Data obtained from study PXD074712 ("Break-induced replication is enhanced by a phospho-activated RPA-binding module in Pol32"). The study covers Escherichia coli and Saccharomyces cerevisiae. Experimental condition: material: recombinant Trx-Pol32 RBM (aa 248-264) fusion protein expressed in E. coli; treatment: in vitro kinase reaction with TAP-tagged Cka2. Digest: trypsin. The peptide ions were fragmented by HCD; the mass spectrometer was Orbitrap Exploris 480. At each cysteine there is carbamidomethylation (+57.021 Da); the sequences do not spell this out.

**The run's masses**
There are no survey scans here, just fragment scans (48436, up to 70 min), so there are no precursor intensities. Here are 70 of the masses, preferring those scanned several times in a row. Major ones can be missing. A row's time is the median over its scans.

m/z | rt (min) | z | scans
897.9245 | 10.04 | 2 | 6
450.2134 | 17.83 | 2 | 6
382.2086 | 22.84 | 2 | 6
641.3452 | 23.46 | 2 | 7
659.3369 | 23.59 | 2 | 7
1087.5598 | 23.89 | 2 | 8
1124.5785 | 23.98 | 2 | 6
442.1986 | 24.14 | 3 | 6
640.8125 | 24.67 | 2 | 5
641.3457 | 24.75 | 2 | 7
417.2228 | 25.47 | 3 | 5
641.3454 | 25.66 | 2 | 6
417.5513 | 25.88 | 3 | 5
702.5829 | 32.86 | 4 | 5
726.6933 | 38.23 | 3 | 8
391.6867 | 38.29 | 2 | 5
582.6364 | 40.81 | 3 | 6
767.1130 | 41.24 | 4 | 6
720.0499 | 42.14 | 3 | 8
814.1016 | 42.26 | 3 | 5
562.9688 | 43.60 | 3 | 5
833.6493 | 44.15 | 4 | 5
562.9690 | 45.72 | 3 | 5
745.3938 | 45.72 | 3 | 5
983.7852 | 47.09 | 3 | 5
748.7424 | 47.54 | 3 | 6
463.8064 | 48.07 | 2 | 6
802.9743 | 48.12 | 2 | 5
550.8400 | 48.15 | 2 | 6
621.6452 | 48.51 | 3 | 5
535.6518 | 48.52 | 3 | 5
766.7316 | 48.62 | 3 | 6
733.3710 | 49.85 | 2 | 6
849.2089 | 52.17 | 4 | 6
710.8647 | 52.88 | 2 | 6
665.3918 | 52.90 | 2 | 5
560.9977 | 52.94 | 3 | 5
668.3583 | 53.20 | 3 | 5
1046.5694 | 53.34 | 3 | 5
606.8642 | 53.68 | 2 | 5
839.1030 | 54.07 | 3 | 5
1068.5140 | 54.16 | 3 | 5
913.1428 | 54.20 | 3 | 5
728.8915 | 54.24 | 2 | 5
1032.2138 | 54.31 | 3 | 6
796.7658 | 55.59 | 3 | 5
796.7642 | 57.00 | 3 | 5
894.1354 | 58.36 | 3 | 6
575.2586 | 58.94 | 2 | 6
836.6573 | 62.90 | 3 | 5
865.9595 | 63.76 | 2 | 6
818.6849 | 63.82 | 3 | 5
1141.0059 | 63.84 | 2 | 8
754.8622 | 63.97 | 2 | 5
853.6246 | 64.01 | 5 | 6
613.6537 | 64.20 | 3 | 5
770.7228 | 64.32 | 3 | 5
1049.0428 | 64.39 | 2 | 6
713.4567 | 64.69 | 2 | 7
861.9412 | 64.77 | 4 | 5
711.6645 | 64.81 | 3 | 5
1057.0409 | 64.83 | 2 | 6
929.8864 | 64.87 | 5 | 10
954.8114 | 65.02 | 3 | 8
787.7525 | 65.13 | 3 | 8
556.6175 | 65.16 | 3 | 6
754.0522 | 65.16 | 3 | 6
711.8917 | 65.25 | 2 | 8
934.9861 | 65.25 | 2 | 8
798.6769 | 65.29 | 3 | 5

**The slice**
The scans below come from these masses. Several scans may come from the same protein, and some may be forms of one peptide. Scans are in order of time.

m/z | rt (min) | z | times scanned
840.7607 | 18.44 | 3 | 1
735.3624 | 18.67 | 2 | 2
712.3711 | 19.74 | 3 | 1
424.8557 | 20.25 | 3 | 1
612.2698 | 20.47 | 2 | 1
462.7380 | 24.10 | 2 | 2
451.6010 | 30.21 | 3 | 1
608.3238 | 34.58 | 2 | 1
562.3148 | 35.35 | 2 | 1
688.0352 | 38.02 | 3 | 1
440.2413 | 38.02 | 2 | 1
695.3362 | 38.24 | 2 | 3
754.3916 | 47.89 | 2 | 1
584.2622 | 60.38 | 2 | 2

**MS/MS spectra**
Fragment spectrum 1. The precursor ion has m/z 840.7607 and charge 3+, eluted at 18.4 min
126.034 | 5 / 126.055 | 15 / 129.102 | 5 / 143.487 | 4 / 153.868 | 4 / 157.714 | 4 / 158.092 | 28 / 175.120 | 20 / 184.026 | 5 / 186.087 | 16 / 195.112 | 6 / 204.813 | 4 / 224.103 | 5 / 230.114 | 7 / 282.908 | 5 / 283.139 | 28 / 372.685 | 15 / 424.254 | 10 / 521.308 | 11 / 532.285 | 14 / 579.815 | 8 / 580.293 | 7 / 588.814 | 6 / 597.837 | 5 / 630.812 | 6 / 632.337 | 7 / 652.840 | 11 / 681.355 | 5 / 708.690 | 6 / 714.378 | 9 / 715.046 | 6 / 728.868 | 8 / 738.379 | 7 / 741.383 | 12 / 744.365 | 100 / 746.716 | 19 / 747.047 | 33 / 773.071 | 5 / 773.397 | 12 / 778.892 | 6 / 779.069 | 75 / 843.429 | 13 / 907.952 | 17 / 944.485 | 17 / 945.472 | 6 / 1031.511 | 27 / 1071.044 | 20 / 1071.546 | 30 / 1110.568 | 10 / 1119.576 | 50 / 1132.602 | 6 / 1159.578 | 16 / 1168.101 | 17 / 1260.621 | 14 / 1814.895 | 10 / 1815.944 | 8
Ion assignments:
* 175.120 = y1
* 532.285 = y4
* 744.365 = y6
* 372.685 = y6++
* 843.429 = y7
* 944.485 = y8
* 1031.511 = y9
* 1159.578 = y10
* 580.293 = y10++
* 1260.621 = y11
* 630.812 = y11++
* 1814.895 = y16
* 907.952 = y16++
* 1071.044 = y19++
* 1119.576 = y20++
* 746.716 = y20+++
* 1168.101 = y21++
* 779.069 = y21+++
* 186.087 = b2
* 283.139 = b3
* 1132.602 = b11
* 681.355 = b13++
* 1110.568 = y20-H2O++
* 158.092 = a2
* 195.112 = internal-PP
* 230.114 = internal-TQ
* 424.254 = internal-PPTK
* 521.308 = internal-PPPTK
* 747.047 = y20+++ 13C
* 1071.546 = y19++ 13C
Proposed peptide: NAPPPTKPVETQTQSTVPDKNDR, confident
Source protein: LPS-assembly lipoprotein LptM (lptM, P0ADN8)

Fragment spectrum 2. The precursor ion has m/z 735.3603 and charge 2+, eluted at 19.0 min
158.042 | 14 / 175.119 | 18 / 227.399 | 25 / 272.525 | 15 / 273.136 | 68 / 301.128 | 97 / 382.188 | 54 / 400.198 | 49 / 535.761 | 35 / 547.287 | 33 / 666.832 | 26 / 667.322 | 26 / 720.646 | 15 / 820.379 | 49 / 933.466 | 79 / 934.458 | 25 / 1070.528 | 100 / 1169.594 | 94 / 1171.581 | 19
Ion assignments:
* 175.119 = y1
* 547.287 = y5
* 820.379 = y8
* 933.466 = y9
* 1070.528 = y10
* 535.761 = y10++
* 1169.594 = y11
* 666.832 = y12++
* 301.128 = b2
* 400.198 = b3
* 382.188 = b3-H2O
* 273.136 = a2
Proposed peptide: HYVHLSADEATAR, confident
Source protein: RNA 2'-phosphotransferase (kptA, P39380)

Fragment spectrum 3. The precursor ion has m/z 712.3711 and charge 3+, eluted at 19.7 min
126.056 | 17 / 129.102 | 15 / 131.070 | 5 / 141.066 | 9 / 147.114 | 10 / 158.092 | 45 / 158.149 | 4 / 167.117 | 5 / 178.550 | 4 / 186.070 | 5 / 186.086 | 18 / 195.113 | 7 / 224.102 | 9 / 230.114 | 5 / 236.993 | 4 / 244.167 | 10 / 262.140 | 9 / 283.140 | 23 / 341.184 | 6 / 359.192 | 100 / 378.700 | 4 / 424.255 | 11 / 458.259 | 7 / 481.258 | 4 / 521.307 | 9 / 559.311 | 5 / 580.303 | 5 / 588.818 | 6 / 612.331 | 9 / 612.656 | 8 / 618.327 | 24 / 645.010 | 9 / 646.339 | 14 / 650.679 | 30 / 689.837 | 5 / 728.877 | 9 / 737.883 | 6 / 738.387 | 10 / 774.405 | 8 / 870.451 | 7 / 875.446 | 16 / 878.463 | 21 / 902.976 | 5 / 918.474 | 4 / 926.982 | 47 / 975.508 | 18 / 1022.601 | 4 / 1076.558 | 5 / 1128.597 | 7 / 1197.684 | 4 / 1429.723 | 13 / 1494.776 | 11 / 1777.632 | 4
Relative to scan 1, this peptide measures about 385.17 Da lighter. The peaks in common include scan 1's b2 and b3. Shifted by that mass: scan 1's y4 to 147.114 (y1 here), y6 to 359.192 (y3 here), y7 to 458.259 (y4 here), y8 to 559.311 (y5 here), y9 to 646.339 (y6 here).
Ion assignments:
* 147.114 = y1
* 262.140 = y2
* 359.192 = y3
* 458.259 = y4
* 559.311 = y5
* 646.339 = y6
* 774.405 = y7
* 875.446 = y8
* 1429.723 = y13
* 878.463 = y16++
* 926.982 = y17++
* 618.327 = y17+++
* 975.508 = y18++
* 650.679 = y18+++
* 186.086 = b2
* 283.140 = b3
* 129.102 = y1-H2O
* 341.184 = y3-H2O
* 378.700 = y7-H2O++
* 918.474 = y17-NH3++
* 158.092 = a2
* 167.117 = internal-PP-CO
* 195.113 = internal-PP
* 230.114 = internal-TQ
* 424.255 = internal-PPTK
* 521.307 = internal-PPPTK
Proposed peptide: NAPPPTKPVETQTQSTVPDK, confident
Source protein: LPS-assembly lipoprotein LptM (lptM, P0ADN8)

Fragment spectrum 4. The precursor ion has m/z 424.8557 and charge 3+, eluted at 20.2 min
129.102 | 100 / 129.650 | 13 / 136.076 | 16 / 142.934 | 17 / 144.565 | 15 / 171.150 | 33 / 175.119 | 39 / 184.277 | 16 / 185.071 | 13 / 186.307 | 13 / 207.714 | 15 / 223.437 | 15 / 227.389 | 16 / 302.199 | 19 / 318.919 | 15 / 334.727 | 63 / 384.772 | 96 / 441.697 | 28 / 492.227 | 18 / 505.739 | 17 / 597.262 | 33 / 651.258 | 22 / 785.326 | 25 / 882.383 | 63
Ion assignments:
* 175.119 = y1
* 597.262 = y5
* 785.326 = y7
* 882.383 = y8
* 441.697 = y8++
* 505.739 = y9++
* 136.076 = immonium Y
Proposed peptide: MMKPGMGSYDR, confident
Source protein: UPF0313 protein YgiQ (ygiQ, Q8XBS7)

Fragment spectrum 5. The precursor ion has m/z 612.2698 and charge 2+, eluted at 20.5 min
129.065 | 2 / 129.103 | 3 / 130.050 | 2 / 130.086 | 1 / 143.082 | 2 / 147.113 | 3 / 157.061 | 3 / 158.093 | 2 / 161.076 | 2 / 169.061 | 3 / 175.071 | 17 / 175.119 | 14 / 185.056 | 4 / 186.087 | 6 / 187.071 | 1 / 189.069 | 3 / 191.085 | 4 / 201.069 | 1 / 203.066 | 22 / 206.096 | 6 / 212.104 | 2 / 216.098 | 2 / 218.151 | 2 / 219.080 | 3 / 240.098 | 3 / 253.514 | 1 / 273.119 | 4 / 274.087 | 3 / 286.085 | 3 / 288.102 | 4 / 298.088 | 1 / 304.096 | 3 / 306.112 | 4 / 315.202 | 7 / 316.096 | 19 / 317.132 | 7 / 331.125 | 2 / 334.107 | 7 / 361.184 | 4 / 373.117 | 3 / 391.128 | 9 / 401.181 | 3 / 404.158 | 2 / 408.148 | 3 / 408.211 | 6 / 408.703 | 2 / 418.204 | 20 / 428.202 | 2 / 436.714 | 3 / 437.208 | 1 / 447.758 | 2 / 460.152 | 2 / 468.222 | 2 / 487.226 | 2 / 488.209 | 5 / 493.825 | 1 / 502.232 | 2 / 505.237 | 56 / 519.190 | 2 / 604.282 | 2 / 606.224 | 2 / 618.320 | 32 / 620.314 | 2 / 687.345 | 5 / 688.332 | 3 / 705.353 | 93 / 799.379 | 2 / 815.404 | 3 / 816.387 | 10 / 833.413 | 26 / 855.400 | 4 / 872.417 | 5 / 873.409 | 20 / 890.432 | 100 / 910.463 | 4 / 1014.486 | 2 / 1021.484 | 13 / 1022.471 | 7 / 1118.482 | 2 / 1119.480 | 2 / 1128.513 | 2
Ion assignments:
* 175.119 = y1
* 361.184 = y3
* 418.204 = y4
* 505.237 = y5
* 618.320 = y6
* 705.353 = y7
* 833.413 = y8
* 890.432 = y9
* 203.066 = b2
* 334.107 = b3
* 391.128 = b4
* 519.190 = b5
* 606.224 = b6
* 158.093 = y1-NH3
* 401.181 = y4-NH3
* 487.226 = y5-H2O
* 488.209 = y5-NH3
* 687.345 = y7-H2O
* 688.332 = y7-NH3
* 815.404 = y8-H2O
* 816.387 = y8-NH3
* 872.417 = y9-H2O
* 873.409 = y9-NH3
* 436.714 = y9-H2O++
* 437.208 = y9-NH3++
* 502.232 = y10-H2O++
* 185.056 = b2-H2O
* 316.096 = b3-H2O
* 373.117 = b4-H2O
* 175.071 = a2
* 306.112 = a3
* 161.076 = internal-MG-CO
* 169.061 = internal-GE-H2O
* 186.087 = internal-GQ
* 187.071 = internal-GE
* 189.069 = internal-MG
* 191.085 = internal-SM-CO
* 201.069 = internal-SM-H2O
* 216.098 = internal-QS
* 219.080 = internal-SM
* 273.119 = internal-GQS
* 331.125 = internal-SGGE
* 404.158 = internal-SMGQ
Proposed peptide: DSMGQSLSGGER, confident
Source protein: Lipopolysaccharide export system ATP-binding protein LptB (lptB, P0A9V3)

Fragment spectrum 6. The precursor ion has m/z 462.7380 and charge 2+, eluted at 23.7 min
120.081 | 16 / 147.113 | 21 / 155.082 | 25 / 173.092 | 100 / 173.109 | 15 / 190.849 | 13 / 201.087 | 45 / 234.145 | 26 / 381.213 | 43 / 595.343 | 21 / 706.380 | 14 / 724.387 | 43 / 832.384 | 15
Ion assignments:
* 147.113 = y1
* 234.145 = y2
* 381.213 = y3
* 595.343 = y5
* 724.387 = y6
* 201.087 = b2
* 706.380 = y6-H2O
* 173.092 = a2
* 120.081 = immonium F
Proposed peptide: AEETIFSK, confident
Source protein: Purine nucleoside phosphoramidase (hinT, P0ACE8)

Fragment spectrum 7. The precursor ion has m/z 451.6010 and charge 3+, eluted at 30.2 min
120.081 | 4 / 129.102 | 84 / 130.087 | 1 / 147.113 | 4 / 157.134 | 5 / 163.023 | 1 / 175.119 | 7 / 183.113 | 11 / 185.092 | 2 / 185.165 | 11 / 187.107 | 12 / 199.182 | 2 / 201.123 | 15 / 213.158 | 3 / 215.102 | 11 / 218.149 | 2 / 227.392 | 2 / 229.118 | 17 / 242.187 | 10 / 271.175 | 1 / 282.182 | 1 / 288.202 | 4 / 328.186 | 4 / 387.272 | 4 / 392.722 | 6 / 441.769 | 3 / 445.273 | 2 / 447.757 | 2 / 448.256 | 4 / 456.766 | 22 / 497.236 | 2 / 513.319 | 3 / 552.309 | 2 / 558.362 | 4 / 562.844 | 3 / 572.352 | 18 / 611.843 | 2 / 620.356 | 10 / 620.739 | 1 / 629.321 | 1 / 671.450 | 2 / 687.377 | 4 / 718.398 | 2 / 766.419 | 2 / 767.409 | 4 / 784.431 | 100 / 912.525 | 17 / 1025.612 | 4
Ion assignments:
* 175.119 = y1
* 288.202 = y2
* 387.272 = y3
* 572.352 = y5
* 687.377 = y6
* 784.431 = y7
* 392.722 = y7++
* 912.525 = y8
* 456.766 = y8++
* 1025.612 = y9
* 562.844 = y10++
* 620.356 = y11++
* 229.118 = b2
* 328.186 = b3
* 271.175 = y2-NH3
* 766.419 = y7-H2O
* 767.409 = y7-NH3
* 447.757 = y8-H2O++
* 448.256 = y8-NH3++
* 611.843 = y11-NH3++
* 201.123 = a2
* 185.165 = internal-VI-CO
* 187.107 = internal-DV-CO
* 213.158 = internal-VI
* 215.102 = internal-DV
* 242.187 = internal-IK
* 497.236 = internal-PDGQV
Proposed peptide: LDVIKPDGQVLR, confident
Source protein: Alpha-2-macroglobulin (yfhM, P76578)

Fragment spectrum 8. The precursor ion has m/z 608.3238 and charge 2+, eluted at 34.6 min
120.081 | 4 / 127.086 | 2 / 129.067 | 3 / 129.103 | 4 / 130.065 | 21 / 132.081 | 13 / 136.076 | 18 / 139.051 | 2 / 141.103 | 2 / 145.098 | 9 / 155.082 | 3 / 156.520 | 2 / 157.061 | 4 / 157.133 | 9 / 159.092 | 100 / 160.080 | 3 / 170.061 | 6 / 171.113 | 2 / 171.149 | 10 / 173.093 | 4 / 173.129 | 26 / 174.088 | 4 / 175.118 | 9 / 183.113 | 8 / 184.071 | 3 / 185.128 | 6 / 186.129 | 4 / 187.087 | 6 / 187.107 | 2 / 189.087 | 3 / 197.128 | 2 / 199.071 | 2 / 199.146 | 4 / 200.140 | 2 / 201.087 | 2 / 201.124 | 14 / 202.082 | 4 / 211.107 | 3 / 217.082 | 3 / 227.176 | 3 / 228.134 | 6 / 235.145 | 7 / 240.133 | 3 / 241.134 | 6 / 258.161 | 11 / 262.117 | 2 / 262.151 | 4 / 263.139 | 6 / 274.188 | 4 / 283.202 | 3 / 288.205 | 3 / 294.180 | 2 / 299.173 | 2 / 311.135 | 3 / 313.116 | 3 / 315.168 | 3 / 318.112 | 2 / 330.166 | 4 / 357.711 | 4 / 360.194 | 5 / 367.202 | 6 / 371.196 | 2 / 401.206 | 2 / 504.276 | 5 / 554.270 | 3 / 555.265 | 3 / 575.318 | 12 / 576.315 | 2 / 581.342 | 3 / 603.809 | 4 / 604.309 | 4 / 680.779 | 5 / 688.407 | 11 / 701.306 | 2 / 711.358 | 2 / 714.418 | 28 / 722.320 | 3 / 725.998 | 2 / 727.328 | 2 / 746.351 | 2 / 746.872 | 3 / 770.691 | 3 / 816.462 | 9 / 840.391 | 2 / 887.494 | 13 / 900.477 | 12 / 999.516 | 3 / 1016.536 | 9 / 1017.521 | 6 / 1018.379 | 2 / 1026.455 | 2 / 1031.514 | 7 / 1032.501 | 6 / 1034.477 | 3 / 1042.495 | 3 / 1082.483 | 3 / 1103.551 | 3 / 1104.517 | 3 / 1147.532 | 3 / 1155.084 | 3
Ion assignments:
* 175.118 = y1
* 288.205 = y2
* 504.276 = y4
* 714.418 = y6
* 357.711 = y6++
* 900.477 = y8
* 1031.514 = y9
* 185.128 = b2
* 157.133 = a2
Proposed peptide: LAMGEPISEIR, fairly confident
Source protein: UPF0313 protein YgiQ (ygiQ, Q8XBS7)

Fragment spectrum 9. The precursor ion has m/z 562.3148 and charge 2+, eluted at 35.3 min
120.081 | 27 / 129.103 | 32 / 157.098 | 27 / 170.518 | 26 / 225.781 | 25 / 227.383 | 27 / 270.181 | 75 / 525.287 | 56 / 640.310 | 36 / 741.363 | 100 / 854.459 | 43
Ion assignments:
* 525.287 = y4
* 640.310 = y5
* 741.363 = y6
* 854.459 = y7
* 157.098 = b2
* 270.181 = b3
* 129.103 = a2
Proposed peptide: GVLITDHNVR, confident
Source protein: Lipopolysaccharide export system ATP-binding protein LptB (lptB, P0A9V3)

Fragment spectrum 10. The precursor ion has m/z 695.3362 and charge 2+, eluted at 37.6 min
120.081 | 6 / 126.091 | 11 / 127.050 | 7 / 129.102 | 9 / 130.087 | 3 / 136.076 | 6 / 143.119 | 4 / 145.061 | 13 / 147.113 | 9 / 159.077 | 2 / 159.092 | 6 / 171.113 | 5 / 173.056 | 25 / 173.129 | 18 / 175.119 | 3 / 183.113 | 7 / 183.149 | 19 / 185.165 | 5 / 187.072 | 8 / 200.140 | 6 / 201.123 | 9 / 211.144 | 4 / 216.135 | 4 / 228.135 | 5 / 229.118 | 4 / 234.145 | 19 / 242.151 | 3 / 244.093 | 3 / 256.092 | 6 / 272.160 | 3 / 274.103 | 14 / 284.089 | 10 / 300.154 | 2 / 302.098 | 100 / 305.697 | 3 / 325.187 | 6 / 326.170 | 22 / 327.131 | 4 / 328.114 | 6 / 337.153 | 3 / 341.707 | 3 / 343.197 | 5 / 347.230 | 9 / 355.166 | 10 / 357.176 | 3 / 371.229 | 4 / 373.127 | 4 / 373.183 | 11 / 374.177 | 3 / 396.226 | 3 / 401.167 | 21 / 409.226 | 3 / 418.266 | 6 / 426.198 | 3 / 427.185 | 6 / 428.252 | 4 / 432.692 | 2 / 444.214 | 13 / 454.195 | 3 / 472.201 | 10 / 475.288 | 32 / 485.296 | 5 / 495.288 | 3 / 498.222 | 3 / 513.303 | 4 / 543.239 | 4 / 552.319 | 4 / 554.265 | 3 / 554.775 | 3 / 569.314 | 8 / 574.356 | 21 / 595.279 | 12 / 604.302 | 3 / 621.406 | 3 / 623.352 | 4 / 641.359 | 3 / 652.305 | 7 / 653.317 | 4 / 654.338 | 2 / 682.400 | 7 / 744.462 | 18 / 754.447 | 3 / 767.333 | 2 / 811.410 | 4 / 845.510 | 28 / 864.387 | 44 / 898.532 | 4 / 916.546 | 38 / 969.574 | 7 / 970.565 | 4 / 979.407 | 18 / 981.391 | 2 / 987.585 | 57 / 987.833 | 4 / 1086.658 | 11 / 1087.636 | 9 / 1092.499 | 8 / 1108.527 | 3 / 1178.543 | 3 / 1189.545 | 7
Ion assignments:
* 175.119 = y1
* 409.226 = y3
* 652.305 = y5
* 767.333 = y6
* 864.387 = y7
* 432.692 = y7++
* 979.407 = y8
* 1092.499 = y9
* 1189.545 = y10
* 595.279 = y10++
* 201.123 = b2
* 183.113 = b2-H2O
* 173.129 = a2
* 120.081 = immonium F
Proposed peptide: SIPLDPDQDFSR, confident
Source protein: Alpha-2-macroglobulin (yfhM, P76578)

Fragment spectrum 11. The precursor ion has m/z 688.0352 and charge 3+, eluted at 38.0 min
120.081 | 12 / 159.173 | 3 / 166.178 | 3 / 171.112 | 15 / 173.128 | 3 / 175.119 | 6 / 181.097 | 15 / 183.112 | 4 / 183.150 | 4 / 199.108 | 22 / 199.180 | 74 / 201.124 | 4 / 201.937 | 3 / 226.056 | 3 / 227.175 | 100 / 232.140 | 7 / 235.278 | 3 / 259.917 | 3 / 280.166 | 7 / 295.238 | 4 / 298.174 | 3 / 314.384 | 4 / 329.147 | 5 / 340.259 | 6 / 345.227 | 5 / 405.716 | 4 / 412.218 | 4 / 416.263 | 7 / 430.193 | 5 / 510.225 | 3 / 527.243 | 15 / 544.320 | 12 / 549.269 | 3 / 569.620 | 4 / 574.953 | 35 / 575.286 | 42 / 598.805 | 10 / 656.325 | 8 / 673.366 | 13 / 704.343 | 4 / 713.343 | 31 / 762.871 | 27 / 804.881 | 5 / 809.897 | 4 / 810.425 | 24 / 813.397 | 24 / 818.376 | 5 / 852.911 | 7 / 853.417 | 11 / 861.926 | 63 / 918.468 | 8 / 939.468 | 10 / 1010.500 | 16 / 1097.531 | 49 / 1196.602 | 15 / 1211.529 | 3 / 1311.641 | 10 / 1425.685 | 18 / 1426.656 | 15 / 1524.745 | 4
Ion assignments:
* 175.119 = y1
* 232.140 = y2
* 345.227 = y3
* 416.263 = y4
* 544.320 = y5
* 673.366 = y6
* 810.425 = y7
* 405.716 = y7++
* 939.468 = y8
* 1010.500 = y9
* 1097.531 = y10
* 549.269 = y10++
* 1196.602 = y11
* 598.805 = y11++
* 1311.641 = y12
* 656.325 = y12++
* 1425.685 = y13
* 713.343 = y13++
* 1524.745 = y14
* 762.871 = y14++
* 813.397 = y15++
* 861.926 = y16++
* 574.953 = y16+++
* 918.468 = y17++
* 227.175 = b2
* 340.259 = b3
* 704.343 = y13-H2O++
* 804.881 = y15-NH3++
* 852.911 = y16-H2O++
* 853.417 = y16-NH3++
* 199.180 = a2
* 171.112 = internal-LG
* 173.128 = internal-TV-CO
* 181.097 = internal-PT-H2O
* 183.112 = internal-TV-H2O
* 199.108 = internal-PT
* 201.124 = internal-TV
* 329.147 = internal-VND
* 412.218 = internal-PTVN
* 430.193 = internal-TVND
* 527.243 = internal-PTVND
* 575.286 = y16+++ 13C
Proposed peptide: ILIPTVNDVSAEHEQALGR, confident
Source protein: Purine nucleoside phosphoramidase (hinT, P0ACE8)

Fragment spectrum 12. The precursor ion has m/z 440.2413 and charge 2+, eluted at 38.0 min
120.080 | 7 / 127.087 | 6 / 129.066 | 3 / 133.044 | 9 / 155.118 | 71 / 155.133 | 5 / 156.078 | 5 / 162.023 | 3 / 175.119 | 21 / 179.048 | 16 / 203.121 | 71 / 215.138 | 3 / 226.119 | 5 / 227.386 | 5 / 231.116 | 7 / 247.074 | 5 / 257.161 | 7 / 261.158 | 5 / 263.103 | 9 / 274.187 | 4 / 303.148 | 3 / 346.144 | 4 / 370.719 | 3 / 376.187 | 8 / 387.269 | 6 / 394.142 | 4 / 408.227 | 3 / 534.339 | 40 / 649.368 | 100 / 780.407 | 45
Ion assignments:
* 175.119 = y1
* 274.187 = y2
* 387.269 = y3
* 534.339 = y4
* 649.368 = y5
* 780.407 = y6
* 231.116 = b2
* 346.144 = b3
* 257.161 = y2-NH3
* 203.121 = a2
* 247.074 = internal-MD
* 261.158 = internal-FL
* 263.103 = internal-DF
* 376.187 = internal-DFL
* 394.142 = internal-MDF
* 120.080 = immonium F
Proposed peptide: VMDFLVR, confident
Source protein: Alpha-2-macroglobulin (yfhM, P76578)

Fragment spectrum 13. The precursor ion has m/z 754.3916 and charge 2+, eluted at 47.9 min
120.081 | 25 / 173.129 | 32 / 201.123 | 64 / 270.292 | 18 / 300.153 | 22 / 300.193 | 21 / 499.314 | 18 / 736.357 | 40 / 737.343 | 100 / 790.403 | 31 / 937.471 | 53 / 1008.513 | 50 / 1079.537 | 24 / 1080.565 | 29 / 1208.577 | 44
Ion assignments:
* 790.403 = y7
* 937.471 = y8
* 1008.513 = y9
* 1079.537 = y10
* 1208.577 = y11
* 201.123 = b2
* 300.193 = b3
* 173.129 = a2
* 300.153 = internal-VEA
* 120.081 = immonium F
Proposed peptide: SLVEAAFSQLSAER, fairly confident
Source protein: HTH-type transcriptional repressor FabR (fabR, Q7A964)

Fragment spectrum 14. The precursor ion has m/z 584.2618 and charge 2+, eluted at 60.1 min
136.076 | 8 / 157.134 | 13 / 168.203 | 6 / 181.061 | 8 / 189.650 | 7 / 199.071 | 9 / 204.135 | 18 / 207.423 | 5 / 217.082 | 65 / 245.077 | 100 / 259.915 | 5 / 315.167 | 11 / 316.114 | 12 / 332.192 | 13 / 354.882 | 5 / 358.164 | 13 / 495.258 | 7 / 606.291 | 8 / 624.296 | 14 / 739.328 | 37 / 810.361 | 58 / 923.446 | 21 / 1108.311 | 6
Ion assignments: no ion series assigned
Proposed peptide: none found

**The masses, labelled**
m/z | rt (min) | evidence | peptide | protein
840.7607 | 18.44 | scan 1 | NAPPPTKPVETQTQSTVPDKNDR | lptM
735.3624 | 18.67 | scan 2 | HYVHLSADEATAR | kptA
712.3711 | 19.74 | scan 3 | NAPPPTKPVETQTQSTVPDK | lptM
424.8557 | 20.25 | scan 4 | MMKPGMGSYDR | ygiQ
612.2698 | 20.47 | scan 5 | DSMGQSLSGGER | lptB
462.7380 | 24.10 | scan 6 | AEETIFSK | hinT
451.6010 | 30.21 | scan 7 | LDVIKPDGQVLR | yfhM
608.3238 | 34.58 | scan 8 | LAMGEPISEIR | ygiQ
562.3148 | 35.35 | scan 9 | GVLITDHNVR | lptB
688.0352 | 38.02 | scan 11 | ILIPTVNDVSAEHEQALGR | hinT
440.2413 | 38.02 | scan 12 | VMDFLVR | yfhM
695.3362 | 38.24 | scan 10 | SIPLDPDQDFSR | yfhM
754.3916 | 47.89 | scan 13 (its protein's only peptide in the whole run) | SLVEAAFSQLSAER | fabR (rests on one peptide)
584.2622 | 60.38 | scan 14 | unknown | -

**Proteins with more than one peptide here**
- Scans 1 and 3: 2 peptides of LPS-assembly lipoprotein LptM (lptM, P0ADN8). These scans cover residues 34-56 of its 67 residues.
- Scans 4 and 8: 2 peptides of UPF0313 protein YgiQ (ygiQ, Q8XBS7). These scans cover residues 208-218 and 535-545 of its 739 residues.
- Scans 5 and 9: 2 peptides of Lipopolysaccharide export system ATP-binding protein LptB (lptB, P0A9V3). These scans cover residues 132-143 and 189-198 of its 241 residues.
- Scans 6 and 11: 2 peptides of Purine nucleoside phosphoramidase (hinT, P0ACE8). These scans cover residues 2-9 and 46-64 of its 119 residues.
- Scans 7, 10 and 12: 3 peptides of Alpha-2-macroglobulin (yfhM, P76578). These scans cover residues 88-99, 424-435 and 1257-1263 of its 1653 residues.